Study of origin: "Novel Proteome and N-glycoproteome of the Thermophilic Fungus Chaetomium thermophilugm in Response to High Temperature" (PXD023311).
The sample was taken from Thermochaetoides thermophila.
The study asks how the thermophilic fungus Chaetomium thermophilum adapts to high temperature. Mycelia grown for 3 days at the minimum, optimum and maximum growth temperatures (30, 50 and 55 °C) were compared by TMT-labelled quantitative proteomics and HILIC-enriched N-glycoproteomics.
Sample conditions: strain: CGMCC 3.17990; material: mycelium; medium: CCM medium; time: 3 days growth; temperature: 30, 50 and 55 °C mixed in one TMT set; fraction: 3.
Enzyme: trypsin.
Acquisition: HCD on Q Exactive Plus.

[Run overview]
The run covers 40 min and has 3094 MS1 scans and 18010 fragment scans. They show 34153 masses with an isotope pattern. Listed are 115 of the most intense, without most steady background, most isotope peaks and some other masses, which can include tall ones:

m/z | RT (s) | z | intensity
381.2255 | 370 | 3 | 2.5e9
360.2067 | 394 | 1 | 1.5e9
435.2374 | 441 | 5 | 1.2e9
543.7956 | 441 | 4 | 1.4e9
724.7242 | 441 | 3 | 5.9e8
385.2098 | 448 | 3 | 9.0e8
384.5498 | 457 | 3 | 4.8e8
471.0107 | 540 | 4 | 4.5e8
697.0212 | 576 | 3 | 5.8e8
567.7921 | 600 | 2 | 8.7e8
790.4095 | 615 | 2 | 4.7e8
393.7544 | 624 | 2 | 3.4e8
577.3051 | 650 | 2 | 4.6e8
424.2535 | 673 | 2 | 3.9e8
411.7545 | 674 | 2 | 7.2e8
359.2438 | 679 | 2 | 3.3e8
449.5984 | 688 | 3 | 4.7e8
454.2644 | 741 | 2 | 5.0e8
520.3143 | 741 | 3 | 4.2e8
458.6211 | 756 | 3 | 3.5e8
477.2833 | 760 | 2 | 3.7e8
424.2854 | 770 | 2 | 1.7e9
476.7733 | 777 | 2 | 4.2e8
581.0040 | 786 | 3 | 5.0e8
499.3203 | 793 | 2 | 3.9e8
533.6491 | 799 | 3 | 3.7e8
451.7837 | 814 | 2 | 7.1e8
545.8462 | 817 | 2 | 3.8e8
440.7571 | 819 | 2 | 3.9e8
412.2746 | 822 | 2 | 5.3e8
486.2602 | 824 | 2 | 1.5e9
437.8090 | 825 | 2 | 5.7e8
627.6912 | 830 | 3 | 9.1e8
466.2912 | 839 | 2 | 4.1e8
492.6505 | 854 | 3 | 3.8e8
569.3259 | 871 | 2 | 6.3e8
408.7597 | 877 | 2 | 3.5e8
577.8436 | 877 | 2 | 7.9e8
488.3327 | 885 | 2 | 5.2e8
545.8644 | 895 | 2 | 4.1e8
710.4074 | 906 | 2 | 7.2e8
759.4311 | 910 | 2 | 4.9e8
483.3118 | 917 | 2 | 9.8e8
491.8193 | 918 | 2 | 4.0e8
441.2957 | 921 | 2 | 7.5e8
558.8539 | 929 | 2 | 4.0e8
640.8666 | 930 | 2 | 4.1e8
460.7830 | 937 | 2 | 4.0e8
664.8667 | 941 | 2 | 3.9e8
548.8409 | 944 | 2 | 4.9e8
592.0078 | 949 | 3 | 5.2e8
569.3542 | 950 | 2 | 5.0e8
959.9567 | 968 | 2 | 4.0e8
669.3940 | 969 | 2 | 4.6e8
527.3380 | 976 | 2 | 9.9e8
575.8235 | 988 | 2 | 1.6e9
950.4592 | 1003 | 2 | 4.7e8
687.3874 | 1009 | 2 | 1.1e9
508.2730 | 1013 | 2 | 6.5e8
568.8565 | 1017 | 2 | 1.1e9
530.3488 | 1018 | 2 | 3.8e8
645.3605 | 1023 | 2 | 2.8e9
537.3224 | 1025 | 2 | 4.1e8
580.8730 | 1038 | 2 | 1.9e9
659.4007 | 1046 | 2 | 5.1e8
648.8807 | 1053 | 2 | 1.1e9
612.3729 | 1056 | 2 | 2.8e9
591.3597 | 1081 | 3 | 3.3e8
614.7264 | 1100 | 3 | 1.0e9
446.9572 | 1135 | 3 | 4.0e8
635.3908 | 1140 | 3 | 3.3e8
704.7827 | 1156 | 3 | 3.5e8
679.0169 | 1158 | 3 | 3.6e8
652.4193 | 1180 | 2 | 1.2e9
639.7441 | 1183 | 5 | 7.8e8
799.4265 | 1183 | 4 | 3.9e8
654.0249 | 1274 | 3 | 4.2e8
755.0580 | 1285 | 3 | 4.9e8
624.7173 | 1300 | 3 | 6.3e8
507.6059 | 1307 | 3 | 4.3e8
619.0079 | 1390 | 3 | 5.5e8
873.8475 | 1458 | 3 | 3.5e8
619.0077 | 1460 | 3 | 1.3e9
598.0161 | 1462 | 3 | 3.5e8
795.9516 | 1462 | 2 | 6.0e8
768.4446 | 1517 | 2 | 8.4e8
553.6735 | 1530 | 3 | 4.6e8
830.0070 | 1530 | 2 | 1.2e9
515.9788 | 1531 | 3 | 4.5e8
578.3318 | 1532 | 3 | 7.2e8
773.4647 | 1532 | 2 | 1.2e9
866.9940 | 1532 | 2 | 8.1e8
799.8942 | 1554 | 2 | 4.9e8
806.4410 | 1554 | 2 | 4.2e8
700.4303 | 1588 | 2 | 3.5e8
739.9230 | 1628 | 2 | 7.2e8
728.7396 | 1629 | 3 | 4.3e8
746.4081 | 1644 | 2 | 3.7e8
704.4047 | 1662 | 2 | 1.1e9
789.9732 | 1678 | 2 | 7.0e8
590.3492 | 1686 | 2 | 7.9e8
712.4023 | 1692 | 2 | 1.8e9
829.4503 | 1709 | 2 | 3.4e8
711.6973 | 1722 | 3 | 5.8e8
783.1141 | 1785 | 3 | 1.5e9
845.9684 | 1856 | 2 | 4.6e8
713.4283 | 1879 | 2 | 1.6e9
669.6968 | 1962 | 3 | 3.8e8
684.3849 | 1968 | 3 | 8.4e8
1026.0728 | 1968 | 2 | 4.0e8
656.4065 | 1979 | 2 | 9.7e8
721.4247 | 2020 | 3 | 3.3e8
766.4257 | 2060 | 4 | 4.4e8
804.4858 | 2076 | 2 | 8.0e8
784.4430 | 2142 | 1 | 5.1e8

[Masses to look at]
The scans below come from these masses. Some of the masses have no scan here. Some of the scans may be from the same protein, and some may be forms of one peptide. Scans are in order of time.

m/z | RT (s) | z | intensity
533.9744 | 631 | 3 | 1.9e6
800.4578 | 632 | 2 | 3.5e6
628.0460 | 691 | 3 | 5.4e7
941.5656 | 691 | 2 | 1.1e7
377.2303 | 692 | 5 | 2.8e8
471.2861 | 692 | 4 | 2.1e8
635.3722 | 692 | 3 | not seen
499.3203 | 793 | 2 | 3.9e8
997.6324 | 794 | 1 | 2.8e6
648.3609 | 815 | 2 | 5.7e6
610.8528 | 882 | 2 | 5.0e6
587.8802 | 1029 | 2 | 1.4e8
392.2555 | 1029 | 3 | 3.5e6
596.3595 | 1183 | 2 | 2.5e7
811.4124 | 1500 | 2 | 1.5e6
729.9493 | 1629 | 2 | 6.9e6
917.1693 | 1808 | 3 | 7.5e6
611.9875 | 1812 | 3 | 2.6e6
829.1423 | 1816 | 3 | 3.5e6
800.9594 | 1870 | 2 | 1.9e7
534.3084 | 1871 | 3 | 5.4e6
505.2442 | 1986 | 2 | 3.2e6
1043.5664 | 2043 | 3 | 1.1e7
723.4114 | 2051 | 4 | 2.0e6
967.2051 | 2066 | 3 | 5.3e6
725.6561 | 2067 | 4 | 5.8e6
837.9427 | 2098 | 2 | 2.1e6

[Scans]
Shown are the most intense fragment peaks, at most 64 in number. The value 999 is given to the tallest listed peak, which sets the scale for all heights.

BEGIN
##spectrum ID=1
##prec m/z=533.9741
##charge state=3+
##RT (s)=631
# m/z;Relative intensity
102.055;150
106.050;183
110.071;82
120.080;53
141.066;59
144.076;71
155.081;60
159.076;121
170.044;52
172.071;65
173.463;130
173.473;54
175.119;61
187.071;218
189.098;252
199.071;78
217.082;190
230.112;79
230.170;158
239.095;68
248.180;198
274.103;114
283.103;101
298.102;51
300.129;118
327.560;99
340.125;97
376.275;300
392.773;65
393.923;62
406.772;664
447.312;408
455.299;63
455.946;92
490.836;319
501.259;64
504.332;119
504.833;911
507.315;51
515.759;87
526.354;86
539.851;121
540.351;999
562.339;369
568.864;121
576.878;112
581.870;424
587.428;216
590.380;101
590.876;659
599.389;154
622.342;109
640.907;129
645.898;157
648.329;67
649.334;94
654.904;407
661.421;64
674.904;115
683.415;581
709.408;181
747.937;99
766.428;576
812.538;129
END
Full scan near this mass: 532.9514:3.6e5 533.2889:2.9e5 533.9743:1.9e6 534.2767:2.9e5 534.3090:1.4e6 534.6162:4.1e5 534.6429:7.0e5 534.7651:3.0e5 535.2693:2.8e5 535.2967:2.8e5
Best hit: [+229.1629]-K[+229.1629]PQPVATQGES (99%)
Source protein: Glycerophosphocholine acyltransferase 1 (CTHT_0066320, G0SGH2, Chaetomium thermophilum)
Fragment assignments:
106.050,y1
587.428,b1
812.538,b3
406.772,b3++
455.299,b4++
504.833,b5++
540.351,b6++
590.876,b7++
654.904,b8++
683.415,b9++
747.937,b10++
217.082,y2-H2O
274.103,y3-H2O
581.870,b7-H2O++
645.898,b8-H2O++
674.904,b9-NH3++
159.076,int GE-CO
187.071,int GE
230.112,int TQ
102.055,Imm-E
230.170,intact tag

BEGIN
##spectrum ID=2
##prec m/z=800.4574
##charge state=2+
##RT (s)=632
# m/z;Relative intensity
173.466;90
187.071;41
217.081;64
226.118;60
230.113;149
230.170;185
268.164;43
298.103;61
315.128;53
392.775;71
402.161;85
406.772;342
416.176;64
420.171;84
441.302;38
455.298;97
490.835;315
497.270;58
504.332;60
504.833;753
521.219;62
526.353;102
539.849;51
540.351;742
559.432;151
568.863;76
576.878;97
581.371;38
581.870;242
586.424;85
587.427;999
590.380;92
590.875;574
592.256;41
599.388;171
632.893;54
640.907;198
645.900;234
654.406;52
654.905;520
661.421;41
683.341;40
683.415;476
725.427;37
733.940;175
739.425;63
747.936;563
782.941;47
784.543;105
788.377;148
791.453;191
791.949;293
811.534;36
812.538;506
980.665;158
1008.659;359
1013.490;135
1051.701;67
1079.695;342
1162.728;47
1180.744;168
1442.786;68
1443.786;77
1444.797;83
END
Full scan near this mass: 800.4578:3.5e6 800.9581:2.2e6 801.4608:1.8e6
Same neutral mass as scan 1, at another charge and at about the same time. Shared peaks include scan 1's b1, b3, b5++, b6++, b7++, b8++, b9++ and b10++.
Best hit: [+229.1629]-K[+229.1629]PQPVATQGES (99%)
Source protein: Glycerophosphocholine acyltransferase 1 (CTHT_0066320, G0SGH2, Chaetomium thermophilum)
Fragment assignments:
420.171,y4
521.219,y5
592.256,y6
788.377,y8
1013.490,y10
587.427,b1
812.538,b3
1008.659,b5
504.833,b5++
1079.695,b6
540.351,b6++
1180.744,b7
590.875,b7++
654.905,b8++
683.415,b9++
747.936,b10++
217.081,y2-H2O
402.161,y4-H2O
1162.728,b7-H2O
581.870,b7-H2O++
645.900,b8-H2O++
739.425,b10-NH3++
559.432,a1
784.543,a3
980.665,a5
1051.701,a6
791.453,parent-H2O++
791.949,parent-NH3++
187.071,int GE
226.118,int PQ
230.113,int TQ
268.164,int PVA
315.128,int QGE
416.176,int TQGE
497.270,int PVATQ
230.170,intact tag

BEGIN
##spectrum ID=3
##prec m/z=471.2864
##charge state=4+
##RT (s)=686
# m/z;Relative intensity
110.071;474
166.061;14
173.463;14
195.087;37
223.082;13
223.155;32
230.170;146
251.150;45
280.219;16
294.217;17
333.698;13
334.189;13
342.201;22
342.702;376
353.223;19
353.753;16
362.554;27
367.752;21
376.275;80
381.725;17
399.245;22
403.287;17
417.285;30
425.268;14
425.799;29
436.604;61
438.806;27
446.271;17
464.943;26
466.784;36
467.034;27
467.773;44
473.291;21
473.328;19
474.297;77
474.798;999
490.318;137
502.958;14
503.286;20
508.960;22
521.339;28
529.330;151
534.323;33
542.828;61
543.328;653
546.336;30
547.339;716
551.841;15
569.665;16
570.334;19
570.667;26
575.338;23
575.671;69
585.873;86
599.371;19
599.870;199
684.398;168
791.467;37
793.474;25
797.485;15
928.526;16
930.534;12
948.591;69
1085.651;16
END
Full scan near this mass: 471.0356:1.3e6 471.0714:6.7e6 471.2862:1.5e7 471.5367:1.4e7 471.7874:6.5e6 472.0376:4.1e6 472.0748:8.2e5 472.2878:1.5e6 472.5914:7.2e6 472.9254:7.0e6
Best hit: [+229.1629]-K[+229.1629]FVDHLHGNK[+229.1629] (99%)
Source protein: Probable alpha/beta-glucosidase agdC (CTHT_0050770, G0SD45, Chaetomium thermophilum)
Fragment assignments:
376.275,y1
490.318,y2
547.339,y3
684.398,y4
342.702,y4++
797.485,y5
399.245,y5++
467.773,y6++
294.217,b1++
367.752,b2++
417.285,b3++
948.591,b4
474.798,b4++
1085.651,b5
543.328,b5++
362.554,b5+++
599.870,b6++
464.943,b8+++
502.958,b9+++
473.291,y2-NH3
529.330,y3-H2O
334.189,y4-NH3++
534.323,b5-H2O++
466.784,parent-H2O++++
467.034,parent-NH3++++
195.087,int HG
223.155,int HL-CO
251.150,int HL
110.071,Imm-H
230.170,intact tag

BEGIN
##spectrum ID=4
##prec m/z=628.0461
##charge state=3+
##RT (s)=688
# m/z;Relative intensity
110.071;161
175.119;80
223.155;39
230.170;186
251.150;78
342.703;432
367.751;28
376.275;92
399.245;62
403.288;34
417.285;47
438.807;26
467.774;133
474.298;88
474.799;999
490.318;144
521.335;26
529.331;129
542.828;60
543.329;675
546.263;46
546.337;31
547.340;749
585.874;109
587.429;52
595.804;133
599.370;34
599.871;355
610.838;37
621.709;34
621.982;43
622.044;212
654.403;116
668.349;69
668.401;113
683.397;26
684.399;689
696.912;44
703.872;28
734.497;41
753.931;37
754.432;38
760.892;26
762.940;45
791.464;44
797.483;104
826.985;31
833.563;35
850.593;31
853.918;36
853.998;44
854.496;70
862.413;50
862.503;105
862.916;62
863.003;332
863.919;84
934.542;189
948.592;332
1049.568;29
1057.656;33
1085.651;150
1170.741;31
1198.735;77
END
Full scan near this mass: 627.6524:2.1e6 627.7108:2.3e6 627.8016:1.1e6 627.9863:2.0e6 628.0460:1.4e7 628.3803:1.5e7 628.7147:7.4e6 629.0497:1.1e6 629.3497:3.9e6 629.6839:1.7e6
The same neutral mass as scan 3, in a different charge state and at about the same time. Shared peaks include scan 3's y1, y2, y3, y4, y4++, y5, y5++ and y6++.
Best hit: [+229.1629]-K[+229.1629]FVDHLHGNK[+229.1629] (99%)
Source protein: Probable alpha/beta-glucosidase agdC (CTHT_0050770, G0SD45, Chaetomium thermophilum)
Fragment assignments:
376.275,y1
490.318,y2
547.340,y3
684.399,y4
342.703,y4++
797.483,y5
399.245,y5++
934.542,y6
467.774,y6++
1049.568,y7
587.429,b1
734.497,b2
367.751,b2++
833.563,b3
417.285,b3++
948.592,b4
474.799,b4++
1085.651,b5
543.329,b5++
1198.735,b6
599.871,b6++
668.401,b7++
696.912,b8++
753.931,b9++
529.331,y3-H2O
1057.656,a5
1170.741,a6
622.044,parent-H2O+++
223.155,int HL-CO
251.150,int HL
110.071,Imm-H
230.170,intact tag
754.432,b9++ M+1

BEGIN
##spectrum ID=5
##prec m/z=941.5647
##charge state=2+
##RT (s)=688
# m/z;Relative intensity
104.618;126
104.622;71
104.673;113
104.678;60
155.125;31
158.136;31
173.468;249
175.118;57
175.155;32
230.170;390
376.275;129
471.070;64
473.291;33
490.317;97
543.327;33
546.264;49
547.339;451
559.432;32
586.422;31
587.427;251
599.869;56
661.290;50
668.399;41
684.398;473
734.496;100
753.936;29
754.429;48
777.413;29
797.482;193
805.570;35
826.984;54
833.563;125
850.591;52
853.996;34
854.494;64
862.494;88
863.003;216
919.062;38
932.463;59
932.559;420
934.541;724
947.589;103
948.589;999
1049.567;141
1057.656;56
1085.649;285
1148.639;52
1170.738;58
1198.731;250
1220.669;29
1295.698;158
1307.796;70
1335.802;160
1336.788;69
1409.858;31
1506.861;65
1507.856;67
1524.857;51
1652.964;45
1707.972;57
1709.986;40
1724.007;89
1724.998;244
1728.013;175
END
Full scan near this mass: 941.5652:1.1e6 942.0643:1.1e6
Same neutral mass as scan 4, at another charge and at about the same time. The peaks in common include that scan's b9++, y1, y2, y3, y4, y5, y6 and y7.
Best hit: [+229.1629]-K[+229.1629]FVDHLHGNK[+229.1629] (99%)
Source protein: Probable alpha/beta-glucosidase agdC (CTHT_0050770, G0SD45, Chaetomium thermophilum)
Fragment assignments:
376.275,y1
490.317,y2
547.339,y3
684.398,y4
797.482,y5
934.541,y6
1049.567,y7
1148.639,y8
1295.698,y9
587.427,b1
734.496,b2
833.563,b3
948.589,b4
1085.649,b5
543.327,b5++
1198.731,b6
599.869,b6++
1335.802,b7
668.399,b7++
1506.861,b9
753.936,b9++
473.291,y2-NH3
559.432,a1
805.570,a3
1057.656,a5
1170.738,a6
1307.796,a7
932.559,parent-H2O++
230.170,intact tag
1507.856,b9 M+1

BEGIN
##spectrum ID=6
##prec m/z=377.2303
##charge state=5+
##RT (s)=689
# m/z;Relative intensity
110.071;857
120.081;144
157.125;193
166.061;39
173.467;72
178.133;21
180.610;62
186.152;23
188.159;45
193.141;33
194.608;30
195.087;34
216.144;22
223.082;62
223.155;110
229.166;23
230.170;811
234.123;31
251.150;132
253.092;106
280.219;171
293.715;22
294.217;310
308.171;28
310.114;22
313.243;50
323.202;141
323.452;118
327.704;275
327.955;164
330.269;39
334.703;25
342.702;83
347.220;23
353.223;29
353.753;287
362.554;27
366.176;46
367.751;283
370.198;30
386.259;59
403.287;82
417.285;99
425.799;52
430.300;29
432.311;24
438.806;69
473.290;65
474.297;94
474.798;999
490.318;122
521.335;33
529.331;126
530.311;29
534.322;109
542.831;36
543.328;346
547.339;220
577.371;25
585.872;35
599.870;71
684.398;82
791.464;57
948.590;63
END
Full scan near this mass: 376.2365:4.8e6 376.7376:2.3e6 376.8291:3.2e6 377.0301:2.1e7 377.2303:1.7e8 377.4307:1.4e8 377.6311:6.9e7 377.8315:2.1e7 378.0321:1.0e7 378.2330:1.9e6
The same neutral mass as scan 5, in a different charge state and at about the same time. Shared peaks include scan 5's b4, b5++, b6++, y2, y3 and y4.
Best hit: [+229.1629]-K[+229.1629]FVDHLHGNK[+229.1629] (99%)
Source protein: Probable alpha/beta-glucosidase agdC (CTHT_0050770, G0SD45, Chaetomium thermophilum)
Fragment assignments:
490.318,y2
547.339,y3
684.398,y4
342.702,y4++
294.217,b1++
367.751,b2++
417.285,b3++
948.590,b4
474.798,b4++
543.328,b5++
362.554,b5+++
599.870,b6++
473.290,y2-NH3
529.331,y3-H2O
530.311,y3-NH3
534.322,b5-H2O++
195.087,int HG
223.155,int HL-CO
251.150,int HL
253.092,int DH
308.171,int LHG
366.176,int DHL
110.071,Imm-H
120.081,Imm-F
230.170,intact tag

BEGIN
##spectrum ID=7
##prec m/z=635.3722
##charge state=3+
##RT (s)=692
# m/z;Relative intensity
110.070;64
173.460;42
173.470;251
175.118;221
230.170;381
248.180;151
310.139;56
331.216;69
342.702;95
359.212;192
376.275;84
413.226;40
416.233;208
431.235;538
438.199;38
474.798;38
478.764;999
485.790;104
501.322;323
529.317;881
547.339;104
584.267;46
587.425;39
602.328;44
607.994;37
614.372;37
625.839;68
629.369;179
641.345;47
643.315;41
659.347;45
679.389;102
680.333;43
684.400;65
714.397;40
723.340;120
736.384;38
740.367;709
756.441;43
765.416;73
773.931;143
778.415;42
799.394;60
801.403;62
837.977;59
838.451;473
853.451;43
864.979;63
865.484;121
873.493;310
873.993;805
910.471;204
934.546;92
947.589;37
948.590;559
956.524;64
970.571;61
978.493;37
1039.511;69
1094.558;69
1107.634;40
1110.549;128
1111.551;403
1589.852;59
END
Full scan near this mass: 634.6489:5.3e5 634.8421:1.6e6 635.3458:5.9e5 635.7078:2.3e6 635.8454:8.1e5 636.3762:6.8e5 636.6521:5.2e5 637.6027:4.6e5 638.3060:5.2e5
Best hit: [+229.1629]-K[+229.1629]FVDHLHGNK[+229.1629] + a sodium ion in place of a proton (+21.982 Da) (site open) (40%)
Source protein: Probable alpha/beta-glucosidase agdC (CTHT_0050770, G0SD45, Chaetomium thermophilum), if the peptide is right
Fragment assignments:
376.275,y1
547.339,y3
684.400,y4
342.702,y4++
934.546,y6
659.347,y9++
587.425,b1
970.571,b4
485.790,b4++
1107.634,b5
679.389,b7++
629.369,parent-H2O+++
110.070,Imm-H
230.170,intact tag

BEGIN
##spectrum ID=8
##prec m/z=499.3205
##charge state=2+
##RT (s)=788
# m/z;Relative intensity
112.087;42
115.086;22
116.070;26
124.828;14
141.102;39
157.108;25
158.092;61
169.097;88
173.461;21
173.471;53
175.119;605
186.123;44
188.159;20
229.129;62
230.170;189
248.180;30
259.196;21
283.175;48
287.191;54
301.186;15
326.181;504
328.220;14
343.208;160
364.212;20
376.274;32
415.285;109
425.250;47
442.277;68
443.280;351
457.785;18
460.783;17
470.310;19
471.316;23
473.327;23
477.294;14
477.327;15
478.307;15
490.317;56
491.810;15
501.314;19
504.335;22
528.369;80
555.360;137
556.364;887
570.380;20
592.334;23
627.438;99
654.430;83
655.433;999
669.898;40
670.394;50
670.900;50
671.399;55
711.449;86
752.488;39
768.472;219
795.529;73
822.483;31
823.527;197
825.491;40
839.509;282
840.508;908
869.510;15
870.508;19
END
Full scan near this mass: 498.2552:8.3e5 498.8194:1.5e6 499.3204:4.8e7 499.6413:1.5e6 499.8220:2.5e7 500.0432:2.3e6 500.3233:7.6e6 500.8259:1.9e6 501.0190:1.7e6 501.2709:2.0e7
Best hit: [+229.1629]-GGVIVPAR (99%)
Source protein: Probable alpha/beta-glucosidase agdC (CTHT_0050770, G0SD45, Chaetomium thermophilum)
Fragment assignments:
175.119,y1
343.208,y3
442.277,y4
555.360,y5
654.430,y6
711.449,y7
287.191,b1
443.280,b3
556.364,b4
655.433,b5
752.488,b6
823.527,b7
157.108,y1-H2O
158.092,y1-NH3
229.129,y2-NH3
326.181,y3-NH3
425.250,y4-NH3
259.196,a1
415.285,a3
528.369,a4
627.438,a5
795.529,a7
490.317,parent-H2O++
141.102,int PA-CO
169.097,int PA
112.087,Imm-R-NH3
230.170,intact tag

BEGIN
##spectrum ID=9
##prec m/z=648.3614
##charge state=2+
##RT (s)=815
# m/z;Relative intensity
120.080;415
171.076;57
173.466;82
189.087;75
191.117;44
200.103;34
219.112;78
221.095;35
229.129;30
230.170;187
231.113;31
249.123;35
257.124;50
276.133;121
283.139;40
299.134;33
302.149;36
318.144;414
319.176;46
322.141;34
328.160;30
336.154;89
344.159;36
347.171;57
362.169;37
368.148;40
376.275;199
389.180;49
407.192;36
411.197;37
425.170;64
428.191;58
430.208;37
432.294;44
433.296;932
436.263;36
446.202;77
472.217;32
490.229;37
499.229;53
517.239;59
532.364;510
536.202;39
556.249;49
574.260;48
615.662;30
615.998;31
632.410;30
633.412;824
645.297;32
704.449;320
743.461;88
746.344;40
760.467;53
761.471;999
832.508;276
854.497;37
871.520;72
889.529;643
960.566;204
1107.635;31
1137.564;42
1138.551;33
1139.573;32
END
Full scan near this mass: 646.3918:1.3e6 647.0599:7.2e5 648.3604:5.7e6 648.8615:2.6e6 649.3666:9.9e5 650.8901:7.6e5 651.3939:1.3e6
Best hit: STFAGAGATVGK[+229.1629] (99%)
Source protein: Probable alpha/beta-glucosidase agdC (CTHT_0050770, G0SD45, Chaetomium thermophilum)
Fragment assignments:
376.275,y1
433.296,y2
532.364,y3
633.412,y4
704.449,y5
761.471,y6
832.508,y7
889.529,y8
960.566,y9
1107.635,y10
189.087,b2
336.154,b3
407.192,b4
743.461,y6-H2O
871.520,y8-H2O
436.263,y8-H2O++
171.076,b2-H2O
318.144,b3-H2O
389.180,b4-H2O
446.202,b5-H2O
517.239,b6-H2O
574.260,b7-H2O
645.297,b8-H2O
746.344,b9-H2O
191.117,int FA-CO
200.103,int AGA
219.112,int FA
231.113,int TF-H2O
249.123,int TF
257.124,int AGAG
276.133,int FAG
347.171,int FAGA
120.080,Imm-F
230.170,intact tag

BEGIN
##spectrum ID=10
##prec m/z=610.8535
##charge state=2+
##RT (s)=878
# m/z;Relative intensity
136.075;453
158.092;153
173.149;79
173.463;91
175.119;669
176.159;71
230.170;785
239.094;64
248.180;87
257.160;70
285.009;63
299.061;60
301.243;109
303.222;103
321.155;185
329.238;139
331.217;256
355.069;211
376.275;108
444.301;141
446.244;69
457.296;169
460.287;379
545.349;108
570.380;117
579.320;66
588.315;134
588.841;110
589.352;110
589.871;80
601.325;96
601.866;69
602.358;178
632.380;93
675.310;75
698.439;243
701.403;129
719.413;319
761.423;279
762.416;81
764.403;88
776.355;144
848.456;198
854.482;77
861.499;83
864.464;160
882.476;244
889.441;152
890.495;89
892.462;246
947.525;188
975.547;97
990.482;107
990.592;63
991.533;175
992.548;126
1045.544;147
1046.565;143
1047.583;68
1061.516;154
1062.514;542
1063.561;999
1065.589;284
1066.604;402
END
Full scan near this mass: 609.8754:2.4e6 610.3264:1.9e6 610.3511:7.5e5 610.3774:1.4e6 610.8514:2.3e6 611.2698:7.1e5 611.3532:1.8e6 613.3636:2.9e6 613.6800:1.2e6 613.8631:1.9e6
Best hit: [+229.1629]-VQIQYNAR (90%)
Source protein: Putative FAD binding protein (CTHT_0038400, G0S8K4, Chaetomium thermophilum)
Fragment assignments:
175.119,y1
764.403,y6
892.462,y7
329.238,b1
457.296,b2
570.380,b3
698.439,b4
861.499,b5
975.547,b6
158.092,y1-NH3
301.243,a1
136.075,Imm-Y
230.170,intact tag

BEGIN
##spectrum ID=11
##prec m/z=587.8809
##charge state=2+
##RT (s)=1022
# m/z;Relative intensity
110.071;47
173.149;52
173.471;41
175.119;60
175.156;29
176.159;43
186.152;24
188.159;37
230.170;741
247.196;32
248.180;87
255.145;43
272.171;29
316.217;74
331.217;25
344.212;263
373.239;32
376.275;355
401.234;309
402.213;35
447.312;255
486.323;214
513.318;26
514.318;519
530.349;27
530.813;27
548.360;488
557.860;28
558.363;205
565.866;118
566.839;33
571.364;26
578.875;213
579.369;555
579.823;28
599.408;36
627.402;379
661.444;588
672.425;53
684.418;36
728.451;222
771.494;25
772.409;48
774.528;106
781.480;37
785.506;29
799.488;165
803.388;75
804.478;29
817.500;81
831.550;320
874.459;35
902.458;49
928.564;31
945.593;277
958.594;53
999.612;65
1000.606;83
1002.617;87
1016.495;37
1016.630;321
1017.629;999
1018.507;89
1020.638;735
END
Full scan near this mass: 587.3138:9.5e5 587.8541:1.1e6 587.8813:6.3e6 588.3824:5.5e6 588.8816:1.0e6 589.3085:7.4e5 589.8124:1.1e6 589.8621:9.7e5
Best hit: [+229.1629]-NGILTAK[+229.1629] (99%)
Source protein: Probable alpha/beta-glucosidase agdC (CTHT_0050770, G0SD45, Chaetomium thermophilum)
Fragment assignments:
376.275,y1
447.312,y2
548.360,y3
661.444,y4
774.528,y5
831.550,y6
344.212,b1
401.234,b2
514.318,b3
627.402,b4
728.451,b5
799.488,b6
530.349,y3-H2O
781.480,b6-H2O
316.217,a1
373.239,a2
486.323,a3
599.408,a4
771.494,a6
578.875,parent-H2O++
579.369,parent-NH3++
230.170,intact tag

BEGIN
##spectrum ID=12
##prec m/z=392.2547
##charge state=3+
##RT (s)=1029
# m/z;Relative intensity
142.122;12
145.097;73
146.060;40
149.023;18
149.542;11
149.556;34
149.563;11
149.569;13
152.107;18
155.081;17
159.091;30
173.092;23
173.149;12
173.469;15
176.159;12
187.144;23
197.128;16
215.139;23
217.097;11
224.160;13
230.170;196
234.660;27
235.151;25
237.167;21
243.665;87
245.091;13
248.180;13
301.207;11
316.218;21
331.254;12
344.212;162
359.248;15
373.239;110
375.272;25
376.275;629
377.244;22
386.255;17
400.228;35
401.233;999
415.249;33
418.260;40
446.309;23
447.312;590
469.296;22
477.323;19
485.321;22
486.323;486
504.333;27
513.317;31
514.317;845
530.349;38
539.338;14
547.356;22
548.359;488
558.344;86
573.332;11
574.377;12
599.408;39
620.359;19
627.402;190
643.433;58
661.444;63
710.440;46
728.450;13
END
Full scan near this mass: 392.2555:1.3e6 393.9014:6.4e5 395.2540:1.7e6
Same neutral mass as scan 11, at another charge and at about the same time. Shared peaks include that scan's b2, b3, b4, b5, y1, y2, y3 and y4.
Best hit: [+229.1629]-NGILTAK[+229.1629] (99%)
Source protein: Probable alpha/beta-glucosidase agdC (CTHT_0050770, G0SD45, Chaetomium thermophilum)
Fragment assignments:
376.275,y1
447.312,y2
224.160,y2++
548.359,y3
661.444,y4
344.212,b1
401.233,b2
514.317,b3
627.402,b4
728.450,b5
359.248,y1-NH3
530.349,y3-H2O
643.433,y4-H2O
710.440,b5-H2O
316.218,a1
373.239,a2
486.323,a3
599.408,a4
386.255,parent-H2O+++
145.097,int TA-CO
155.081,int TA-H2O
173.092,int TA
187.144,int LT-CO
197.128,int LT-H2O
215.139,int LT
230.170,intact tag

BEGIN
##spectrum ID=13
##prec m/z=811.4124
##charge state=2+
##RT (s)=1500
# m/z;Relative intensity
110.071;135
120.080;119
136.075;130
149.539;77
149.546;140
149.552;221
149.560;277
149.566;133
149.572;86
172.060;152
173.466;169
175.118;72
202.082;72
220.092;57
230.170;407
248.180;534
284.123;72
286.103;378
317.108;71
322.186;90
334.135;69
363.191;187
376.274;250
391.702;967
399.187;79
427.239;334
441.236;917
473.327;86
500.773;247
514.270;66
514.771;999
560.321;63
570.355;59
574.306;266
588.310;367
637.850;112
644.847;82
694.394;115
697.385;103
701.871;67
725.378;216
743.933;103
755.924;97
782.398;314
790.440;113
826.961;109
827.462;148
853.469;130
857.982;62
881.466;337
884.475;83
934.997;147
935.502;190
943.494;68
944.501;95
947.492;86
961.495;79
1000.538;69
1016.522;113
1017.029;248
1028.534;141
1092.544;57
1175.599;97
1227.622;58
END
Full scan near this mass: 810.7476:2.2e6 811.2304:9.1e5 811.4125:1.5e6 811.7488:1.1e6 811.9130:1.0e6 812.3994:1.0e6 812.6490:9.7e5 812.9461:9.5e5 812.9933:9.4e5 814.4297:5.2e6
Best hit: [+229.1629]-ETGAHGVFFLNSN (99%)
Source protein: Probable alpha/beta-glucosidase agdC (CTHT_0050770, G0SD45, Chaetomium thermophilum)
Fragment assignments:
220.092,y2
334.135,y3
725.378,b5
782.398,b6
391.702,b6++
881.466,b7
441.236,b7++
1028.534,b8
514.771,b8++
1175.599,b9
644.847,b10++
701.871,b11++
202.082,y2-H2O
317.108,y3-NH3
697.385,a5
853.469,a7
1000.538,a8
110.071,Imm-H
120.080,Imm-F
230.170,intact tag

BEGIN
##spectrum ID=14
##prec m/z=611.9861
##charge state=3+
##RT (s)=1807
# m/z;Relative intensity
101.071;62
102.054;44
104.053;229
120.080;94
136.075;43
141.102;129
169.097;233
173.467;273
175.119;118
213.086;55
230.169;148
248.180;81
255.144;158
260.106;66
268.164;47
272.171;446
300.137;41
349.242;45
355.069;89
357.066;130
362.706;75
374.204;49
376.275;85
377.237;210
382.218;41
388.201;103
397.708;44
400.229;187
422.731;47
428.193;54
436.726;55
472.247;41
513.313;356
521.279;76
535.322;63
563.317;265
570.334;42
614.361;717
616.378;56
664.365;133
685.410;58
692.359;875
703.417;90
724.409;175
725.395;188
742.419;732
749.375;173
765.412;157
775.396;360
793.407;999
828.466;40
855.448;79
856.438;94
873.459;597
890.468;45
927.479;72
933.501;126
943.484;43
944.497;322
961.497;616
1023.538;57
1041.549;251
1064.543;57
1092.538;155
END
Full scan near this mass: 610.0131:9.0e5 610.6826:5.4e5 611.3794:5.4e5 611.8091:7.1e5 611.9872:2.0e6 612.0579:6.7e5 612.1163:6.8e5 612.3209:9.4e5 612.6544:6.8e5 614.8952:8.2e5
Best hit: [+229.1629]-FWETPAMQTLQPR (99%)
Source protein: Glucose-methanol-choline oxidoreductase N-terminal domain-containing protein (CTHT_0047270, G0S9V1, Chaetomium thermophilum)
Fragment assignments:
175.119,y1
272.171,y2
400.229,y3
513.313,y4
614.361,y5
742.419,y6
873.459,y7
944.497,y8
1041.549,y9
521.279,y9++
377.237,b1
563.317,b2
692.359,b3
793.407,b4
961.497,b6
1092.538,b7
255.144,y2-NH3
382.218,y3-H2O
724.409,y6-H2O
725.395,y6-NH3
362.706,y6-H2O++
855.448,y7-H2O
856.438,y7-NH3
1023.538,y9-H2O
775.396,b4-H2O
943.484,b6-H2O
349.242,a1
535.322,a2
664.365,a3
765.412,a4
933.501,a6
1064.543,a7
141.102,int PA-CO
169.097,int PA
260.106,int MQ
300.137,int PAM
428.193,int PAMQ
101.071,Imm-Q
102.054,Imm-E
104.053,Imm-M
120.080,Imm-F
230.169,intact tag

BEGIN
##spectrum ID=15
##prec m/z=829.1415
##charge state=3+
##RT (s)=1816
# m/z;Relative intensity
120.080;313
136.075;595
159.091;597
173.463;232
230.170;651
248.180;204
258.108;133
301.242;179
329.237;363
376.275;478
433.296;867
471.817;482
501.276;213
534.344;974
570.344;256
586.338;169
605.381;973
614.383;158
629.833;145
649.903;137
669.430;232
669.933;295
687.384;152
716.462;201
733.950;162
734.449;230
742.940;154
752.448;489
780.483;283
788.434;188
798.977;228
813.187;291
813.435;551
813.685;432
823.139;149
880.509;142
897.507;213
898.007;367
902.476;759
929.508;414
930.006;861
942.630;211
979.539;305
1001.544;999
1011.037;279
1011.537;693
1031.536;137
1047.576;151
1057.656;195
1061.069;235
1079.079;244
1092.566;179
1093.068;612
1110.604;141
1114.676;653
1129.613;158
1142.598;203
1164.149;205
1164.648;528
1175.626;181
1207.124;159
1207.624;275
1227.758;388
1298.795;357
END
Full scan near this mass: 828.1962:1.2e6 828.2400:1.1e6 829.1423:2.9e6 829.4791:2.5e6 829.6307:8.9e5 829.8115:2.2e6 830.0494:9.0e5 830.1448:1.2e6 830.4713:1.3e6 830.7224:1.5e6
Best hit: [+229.1629]-VQETTNVWALGDIISK[+229.1629]PR (99%)
Source protein: Putative FAD binding protein (CTHT_0038400, G0S8K4, Chaetomium thermophilum)
Fragment assignments:
716.462,y4
942.630,y6
471.817,y6++
1057.656,y7
1114.676,y8
1227.758,y9
614.383,y9++
1298.795,y10
649.903,y10++
742.940,y11++
329.237,b1
586.338,b3
687.384,b4
788.434,b5
902.476,b6
1001.544,b7
605.381,y9-H2O++
301.242,a1
823.139,parent-H2O+++
159.091,Imm-W
230.170,intact tag

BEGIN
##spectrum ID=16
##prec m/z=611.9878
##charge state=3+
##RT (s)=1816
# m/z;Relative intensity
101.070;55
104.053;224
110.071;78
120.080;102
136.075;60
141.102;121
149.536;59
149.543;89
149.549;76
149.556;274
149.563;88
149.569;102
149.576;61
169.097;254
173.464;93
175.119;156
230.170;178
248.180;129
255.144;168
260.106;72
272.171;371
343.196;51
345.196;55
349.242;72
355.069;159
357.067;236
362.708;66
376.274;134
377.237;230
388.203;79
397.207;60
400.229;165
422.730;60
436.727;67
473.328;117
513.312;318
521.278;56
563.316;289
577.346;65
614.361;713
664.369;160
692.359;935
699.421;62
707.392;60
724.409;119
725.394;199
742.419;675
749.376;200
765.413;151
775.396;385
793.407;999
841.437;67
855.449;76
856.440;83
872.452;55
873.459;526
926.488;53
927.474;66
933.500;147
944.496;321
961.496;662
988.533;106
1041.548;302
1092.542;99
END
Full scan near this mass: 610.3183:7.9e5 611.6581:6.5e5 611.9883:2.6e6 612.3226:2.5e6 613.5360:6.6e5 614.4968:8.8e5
Same precursor as scan 14 and at about the same time. Shared peaks include that scan's y3, y4, y5, y6, y7, y8, y9 and y9++.
Best hit: [+229.1629]-FWETPAMQTLQPR (99%)
Source protein: Glucose-methanol-choline oxidoreductase N-terminal domain-containing protein (CTHT_0047270, G0S9V1, Chaetomium thermophilum)
Fragment assignments:
175.119,y1
272.171,y2
400.229,y3
513.312,y4
614.361,y5
742.419,y6
873.459,y7
944.496,y8
1041.548,y9
521.278,y9++
377.237,b1
563.316,b2
692.359,b3
793.407,b4
961.496,b6
1092.542,b7
255.144,y2-NH3
724.409,y6-H2O
725.394,y6-NH3
362.708,y6-H2O++
855.449,y7-H2O
856.440,y7-NH3
926.488,y8-H2O
927.474,y8-NH3
775.396,b4-H2O
872.452,b5-H2O
349.242,a1
664.369,a3
765.413,a4
933.500,a6
141.102,int PA-CO
169.097,int PA
260.106,int MQ
343.196,int QTL
101.070,Imm-Q
104.053,Imm-M
120.080,Imm-F
230.170,intact tag

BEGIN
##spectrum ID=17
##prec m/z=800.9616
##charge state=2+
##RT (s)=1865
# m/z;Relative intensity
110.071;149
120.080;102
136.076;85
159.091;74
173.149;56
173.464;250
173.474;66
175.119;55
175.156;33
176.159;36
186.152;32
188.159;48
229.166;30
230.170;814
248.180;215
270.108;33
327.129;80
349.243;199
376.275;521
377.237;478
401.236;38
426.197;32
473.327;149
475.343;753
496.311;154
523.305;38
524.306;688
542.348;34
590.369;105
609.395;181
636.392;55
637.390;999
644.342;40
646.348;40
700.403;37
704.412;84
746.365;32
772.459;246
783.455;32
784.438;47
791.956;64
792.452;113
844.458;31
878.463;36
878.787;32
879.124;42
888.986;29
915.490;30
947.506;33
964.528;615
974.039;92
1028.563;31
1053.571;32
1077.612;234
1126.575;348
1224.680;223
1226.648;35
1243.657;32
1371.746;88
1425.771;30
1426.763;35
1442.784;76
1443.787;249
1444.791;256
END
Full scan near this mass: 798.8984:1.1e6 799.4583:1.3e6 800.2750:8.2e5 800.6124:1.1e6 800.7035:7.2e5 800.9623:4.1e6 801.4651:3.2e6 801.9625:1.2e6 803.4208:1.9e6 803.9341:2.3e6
Best hit: [+229.1629]-FFLYPNDVK[+229.1629] (99%)
Source protein: Probable alpha/beta-glucosidase agdC (CTHT_0050770, G0SD45, Chaetomium thermophilum)
Fragment assignments:
376.275,y1
475.343,y2
590.369,y3
704.412,y4
401.236,y5++
964.528,y6
1077.612,y7
1224.680,y8
377.237,b1
524.306,b2
637.390,b3
1126.575,b7
783.455,y5-H2O
784.438,y5-NH3
947.506,y6-NH3
349.243,a1
496.311,a2
609.395,a3
791.956,parent-H2O++
792.452,parent-NH3++
327.129,int PND
426.197,int PNDV
120.080,Imm-F
136.076,Imm-Y
230.170,intact tag

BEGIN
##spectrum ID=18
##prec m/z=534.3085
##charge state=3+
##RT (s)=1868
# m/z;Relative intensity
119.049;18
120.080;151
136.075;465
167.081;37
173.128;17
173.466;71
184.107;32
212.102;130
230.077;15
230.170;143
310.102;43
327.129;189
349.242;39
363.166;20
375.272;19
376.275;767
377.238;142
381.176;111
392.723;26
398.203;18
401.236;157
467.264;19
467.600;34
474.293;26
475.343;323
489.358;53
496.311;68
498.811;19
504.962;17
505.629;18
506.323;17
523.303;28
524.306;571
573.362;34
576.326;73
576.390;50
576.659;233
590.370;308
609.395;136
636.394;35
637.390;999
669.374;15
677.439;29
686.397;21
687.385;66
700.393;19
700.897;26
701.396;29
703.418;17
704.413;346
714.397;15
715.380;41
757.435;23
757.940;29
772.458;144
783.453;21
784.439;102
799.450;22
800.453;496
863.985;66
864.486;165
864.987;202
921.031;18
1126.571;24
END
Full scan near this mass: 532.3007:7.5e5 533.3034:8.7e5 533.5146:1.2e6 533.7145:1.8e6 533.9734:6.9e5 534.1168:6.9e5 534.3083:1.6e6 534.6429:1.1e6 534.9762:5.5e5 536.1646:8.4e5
The same neutral mass as scan 17, in a different charge state and at about the same time. The peaks in common include that scan's b2, b3, b7, y1, y2, y3, y4 and y5++.
Best hit: [+229.1629]-FFLYPNDVK[+229.1629] (99%)
Source protein: Probable alpha/beta-glucosidase agdC (CTHT_0050770, G0SD45, Chaetomium thermophilum)
Fragment assignments:
376.275,y1
475.343,y2
590.370,y3
704.413,y4
401.236,y5++
377.238,b1
524.306,b2
637.390,b3
800.453,b4
1126.571,b7
686.397,y4-H2O
687.385,y4-NH3
783.453,y5-H2O
784.439,y5-NH3
392.723,y5-NH3++
349.242,a1
496.311,a2
609.395,a3
772.458,a4
184.107,int PN-CO
212.102,int PN
230.077,int ND
327.129,int PND
120.080,Imm-F
136.075,Imm-Y
230.170,intact tag

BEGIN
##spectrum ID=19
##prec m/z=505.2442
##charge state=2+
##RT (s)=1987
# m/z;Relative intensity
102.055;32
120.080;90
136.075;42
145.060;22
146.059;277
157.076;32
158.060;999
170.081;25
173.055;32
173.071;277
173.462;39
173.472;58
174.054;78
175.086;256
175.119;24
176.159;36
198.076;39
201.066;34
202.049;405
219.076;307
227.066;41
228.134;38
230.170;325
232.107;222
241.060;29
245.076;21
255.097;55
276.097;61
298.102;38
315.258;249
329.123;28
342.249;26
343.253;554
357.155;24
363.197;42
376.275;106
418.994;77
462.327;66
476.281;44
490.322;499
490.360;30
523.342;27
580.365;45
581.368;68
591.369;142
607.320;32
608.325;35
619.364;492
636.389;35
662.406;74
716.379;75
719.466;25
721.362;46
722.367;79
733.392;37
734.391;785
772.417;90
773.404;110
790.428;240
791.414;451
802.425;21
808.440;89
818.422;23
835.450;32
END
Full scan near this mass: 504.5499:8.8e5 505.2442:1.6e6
Best hit: unidentified

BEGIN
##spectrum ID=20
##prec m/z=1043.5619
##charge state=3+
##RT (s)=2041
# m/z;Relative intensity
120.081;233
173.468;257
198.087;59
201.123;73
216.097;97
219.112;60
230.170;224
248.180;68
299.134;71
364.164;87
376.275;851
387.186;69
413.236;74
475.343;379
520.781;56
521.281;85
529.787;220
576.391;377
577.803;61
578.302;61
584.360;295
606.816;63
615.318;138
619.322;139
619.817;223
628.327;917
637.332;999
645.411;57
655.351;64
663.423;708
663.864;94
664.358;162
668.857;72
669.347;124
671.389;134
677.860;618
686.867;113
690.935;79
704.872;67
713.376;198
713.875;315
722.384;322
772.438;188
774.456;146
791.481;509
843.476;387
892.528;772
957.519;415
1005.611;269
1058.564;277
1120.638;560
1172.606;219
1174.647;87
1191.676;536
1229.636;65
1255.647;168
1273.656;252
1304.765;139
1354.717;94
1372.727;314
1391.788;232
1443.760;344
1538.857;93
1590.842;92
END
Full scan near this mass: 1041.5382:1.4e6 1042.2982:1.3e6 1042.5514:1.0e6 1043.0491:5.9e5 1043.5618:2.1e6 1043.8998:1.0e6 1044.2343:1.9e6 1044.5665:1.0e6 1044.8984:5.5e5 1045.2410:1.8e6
Best hit: [+229.1629]-TGPVSTANTNTVAFFSLADLTQSTVK[+229.1629] (99%)
Source protein: Glucose-methanol-choline oxidoreductase N-terminal domain-containing protein (CTHT_0047270, G0S9V1, Chaetomium thermophilum)
Fragment assignments:
376.275,y1
475.343,y2
576.391,y3
663.423,y4
791.481,y5
892.528,y6
1005.611,y7
1120.638,y8
1191.676,y9
1304.765,y10
1391.788,y11
1538.857,y12
584.360,b4
671.389,b5
772.438,b6
843.476,b7
957.519,b8
1058.564,b9
1172.606,b10
1273.656,b11
1372.727,b12
1443.760,b13
1590.842,b14
645.411,y4-H2O
774.456,y5-NH3
1174.647,y9-NH3
1255.647,b11-H2O
1354.717,b12-H2O
198.087,int NT-H2O
201.123,int TV
216.097,int NT
219.112,int AF
387.186,int SLAD
413.236,int LADL
120.081,Imm-F
230.170,intact tag

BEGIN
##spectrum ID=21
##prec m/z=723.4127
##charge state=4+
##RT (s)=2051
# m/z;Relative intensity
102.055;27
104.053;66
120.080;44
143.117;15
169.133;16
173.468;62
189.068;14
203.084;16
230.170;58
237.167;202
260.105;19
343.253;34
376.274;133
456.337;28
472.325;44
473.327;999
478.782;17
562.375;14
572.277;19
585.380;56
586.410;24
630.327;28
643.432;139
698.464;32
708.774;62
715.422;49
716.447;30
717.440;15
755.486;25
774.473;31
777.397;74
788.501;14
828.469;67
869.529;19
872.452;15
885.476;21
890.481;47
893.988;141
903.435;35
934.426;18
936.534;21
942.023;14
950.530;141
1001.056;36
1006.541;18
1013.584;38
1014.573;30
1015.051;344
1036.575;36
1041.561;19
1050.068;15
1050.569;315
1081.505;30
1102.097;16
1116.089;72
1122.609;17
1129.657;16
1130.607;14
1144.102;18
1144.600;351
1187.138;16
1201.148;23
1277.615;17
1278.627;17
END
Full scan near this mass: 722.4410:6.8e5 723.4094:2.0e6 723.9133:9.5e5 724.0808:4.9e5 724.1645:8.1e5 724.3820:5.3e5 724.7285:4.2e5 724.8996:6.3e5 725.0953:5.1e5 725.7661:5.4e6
Best hit: none found

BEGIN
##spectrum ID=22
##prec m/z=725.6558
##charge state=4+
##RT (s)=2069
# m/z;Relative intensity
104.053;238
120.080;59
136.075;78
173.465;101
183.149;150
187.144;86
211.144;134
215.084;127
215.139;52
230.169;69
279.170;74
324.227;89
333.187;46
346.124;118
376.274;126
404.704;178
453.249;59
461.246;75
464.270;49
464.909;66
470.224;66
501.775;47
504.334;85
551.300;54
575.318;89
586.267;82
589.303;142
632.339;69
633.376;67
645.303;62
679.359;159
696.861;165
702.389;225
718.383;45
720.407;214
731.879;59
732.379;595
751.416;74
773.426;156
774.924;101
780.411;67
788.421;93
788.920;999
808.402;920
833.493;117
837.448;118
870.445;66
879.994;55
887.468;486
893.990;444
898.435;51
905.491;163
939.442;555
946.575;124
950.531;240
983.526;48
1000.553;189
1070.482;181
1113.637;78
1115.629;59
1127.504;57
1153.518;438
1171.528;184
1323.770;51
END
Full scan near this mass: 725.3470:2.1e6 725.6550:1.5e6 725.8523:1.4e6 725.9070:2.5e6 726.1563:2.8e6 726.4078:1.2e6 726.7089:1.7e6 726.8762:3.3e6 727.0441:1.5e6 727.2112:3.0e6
Best hit: [+229.1629]-NADDFK[+229.1629]NEALPILINALQQGTR (99%)
Source protein: Ribosome assembly protein 3 (CTHT_0048870, G0SB47, Chaetomium thermophilum)
Fragment assignments:
333.187,y3
461.246,y4
589.303,y5
702.389,y6
773.426,y7
887.468,y8
1000.553,y9
1113.637,y10
1323.770,y12
645.303,b4
575.318,b6++
632.339,b7++
696.861,b8++
732.379,b9++
788.920,b10++
837.448,b11++
893.990,b12++
950.531,b13++
870.445,y8-NH3
983.526,y9-NH3
780.411,b10-NH3++
183.149,int LP-CO
211.144,int LP
324.227,int LPI
120.080,Imm-F
230.169,intact tag

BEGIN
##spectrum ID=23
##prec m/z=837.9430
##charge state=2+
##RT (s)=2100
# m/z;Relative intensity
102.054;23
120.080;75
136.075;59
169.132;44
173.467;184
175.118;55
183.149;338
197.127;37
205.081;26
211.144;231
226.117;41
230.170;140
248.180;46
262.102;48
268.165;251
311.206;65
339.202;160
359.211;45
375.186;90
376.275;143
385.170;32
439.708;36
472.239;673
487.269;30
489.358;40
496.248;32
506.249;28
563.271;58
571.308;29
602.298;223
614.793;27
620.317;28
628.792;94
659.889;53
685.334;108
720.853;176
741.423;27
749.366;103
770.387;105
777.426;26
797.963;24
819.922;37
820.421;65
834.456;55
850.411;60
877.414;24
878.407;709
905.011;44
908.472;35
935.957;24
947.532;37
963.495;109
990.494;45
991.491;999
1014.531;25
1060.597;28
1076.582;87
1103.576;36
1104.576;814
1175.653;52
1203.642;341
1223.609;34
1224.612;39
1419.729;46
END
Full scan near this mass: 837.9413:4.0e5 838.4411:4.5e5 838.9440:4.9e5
Best hit: [+229.1629]-EQDFELLVPLGAD (99%)
Source protein: Probable alpha/beta-glucosidase agdC (CTHT_0050770, G0SD45, Chaetomium thermophilum)
Fragment assignments:
205.081,y2
262.102,y3
375.186,y4
472.239,y5
571.308,y6
359.211,b1
487.269,b2
602.298,b3
749.366,b4
878.407,b5
991.491,b6
1104.576,b7
1203.642,b8
850.411,a5
963.495,a6
1076.582,a7
1175.653,a8
169.132,int VP-CO
183.149,int PL-CO
197.127,int VP
211.144,int PL
268.165,int PLG
339.202,int PLGA
102.054,Imm-E
120.080,Imm-F
230.170,intact tag

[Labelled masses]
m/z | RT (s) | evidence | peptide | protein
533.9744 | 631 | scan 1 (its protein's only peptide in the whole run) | [+229.1629]-K[+229.1629]PQPVATQGES | Glycerophosphocholine acyltransferase 1 (G0SGH2) (rests on one peptide)
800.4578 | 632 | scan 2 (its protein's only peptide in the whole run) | [+229.1629]-K[+229.1629]PQPVATQGES | Glycerophosphocholine acyltransferase 1 (G0SGH2) (rests on one peptide)
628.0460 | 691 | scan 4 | [+229.1629]-K[+229.1629]FVDHLHGNK[+229.1629] | Probable alpha/beta-glucosidase agdC (G0SD45)
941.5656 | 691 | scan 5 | [+229.1629]-K[+229.1629]FVDHLHGNK[+229.1629] | Probable alpha/beta-glucosidase agdC (G0SD45)
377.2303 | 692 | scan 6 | [+229.1629]-K[+229.1629]FVDHLHGNK[+229.1629] | Probable alpha/beta-glucosidase agdC (G0SD45)
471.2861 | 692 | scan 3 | [+229.1629]-K[+229.1629]FVDHLHGNK[+229.1629] | Probable alpha/beta-glucosidase agdC (G0SD45)
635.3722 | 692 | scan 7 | [+229.1629]-K[+229.1629]FVDHLHGNK[+229.1629] with a sodium ion in place of a proton (+21.982 Da); the site is not settled (only a guess) | Probable alpha/beta-glucosidase agdC (G0SD45), if the peptide is right
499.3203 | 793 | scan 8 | [+229.1629]-GGVIVPAR | Probable alpha/beta-glucosidase agdC (G0SD45)
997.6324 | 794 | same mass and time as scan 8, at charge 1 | [+229.1629]-GGVIVPAR | Probable alpha/beta-glucosidase agdC (G0SD45)
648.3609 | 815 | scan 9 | STFAGAGATVGK[+229.1629] | Probable alpha/beta-glucosidase agdC (G0SD45)
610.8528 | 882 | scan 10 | [+229.1629]-VQIQYNAR | Putative FAD binding protein (G0S8K4)
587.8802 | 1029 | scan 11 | [+229.1629]-NGILTAK[+229.1629] | Probable alpha/beta-glucosidase agdC (G0SD45)
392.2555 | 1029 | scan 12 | [+229.1629]-NGILTAK[+229.1629] | Probable alpha/beta-glucosidase agdC (G0SD45)
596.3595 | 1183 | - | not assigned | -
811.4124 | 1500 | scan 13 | [+229.1629]-ETGAHGVFFLNSN | Probable alpha/beta-glucosidase agdC (G0SD45)
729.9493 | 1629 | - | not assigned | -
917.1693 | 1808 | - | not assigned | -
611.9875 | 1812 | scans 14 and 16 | [+229.1629]-FWETPAMQTLQPR | Glucose-methanol-choline oxidoreductase N-terminal domain-containing protein (G0S9V1)
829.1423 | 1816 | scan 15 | [+229.1629]-VQETTNVWALGDIISK[+229.1629]PR | Putative FAD binding protein (G0S8K4)
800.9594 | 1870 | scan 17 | [+229.1629]-FFLYPNDVK[+229.1629] | Probable alpha/beta-glucosidase agdC (G0SD45)
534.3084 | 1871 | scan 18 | [+229.1629]-FFLYPNDVK[+229.1629] | Probable alpha/beta-glucosidase agdC (G0SD45)
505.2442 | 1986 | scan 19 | not assigned | -
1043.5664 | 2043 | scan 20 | [+229.1629]-TGPVSTANTNTVAFFSLADLTQSTVK[+229.1629] | Glucose-methanol-choline oxidoreductase N-terminal domain-containing protein (G0S9V1)
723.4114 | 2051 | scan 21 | not assigned | -
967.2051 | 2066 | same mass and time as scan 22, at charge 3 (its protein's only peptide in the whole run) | [+229.1629]-NADDFK[+229.1629]NEALPILINALQQGTR | Ribosome assembly protein 3 (G0SB47) (rests on one peptide)
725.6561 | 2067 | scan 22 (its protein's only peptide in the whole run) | [+229.1629]-NADDFK[+229.1629]NEALPILINALQQGTR | Ribosome assembly protein 3 (G0SB47) (rests on one peptide)
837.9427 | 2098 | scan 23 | [+229.1629]-EQDFELLVPLGAD | Probable alpha/beta-glucosidase agdC (G0SD45)

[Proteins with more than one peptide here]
- Scans 3, 4, 5, 6, 8, 9, 11, 12, 13, 17, 18 and 23: 7 peptides of Probable alpha/beta-glucosidase agdC (CTHT_0050770, G0SD45, Chaetomium thermophilum). These scans cover residues 218-230, 345-354, 605-616, 733-741, 809-816, 828-840 and 869-875 of its 926 residues. Scan 7 may belong here too.
- Scans 10 and 15: 2 peptides of Putative FAD binding protein (CTHT_0038400, G0S8K4, Chaetomium thermophilum). These scans cover residues 208-215 and 282-299 of its 387 residues.
- Scans 14, 16 and 20: 2 peptides of Glucose-methanol-choline oxidoreductase N-terminal domain-containing protein (CTHT_0047270, G0S9V1, Chaetomium thermophilum). These scans cover residues 386-411 and 520-532 of its 628 residues.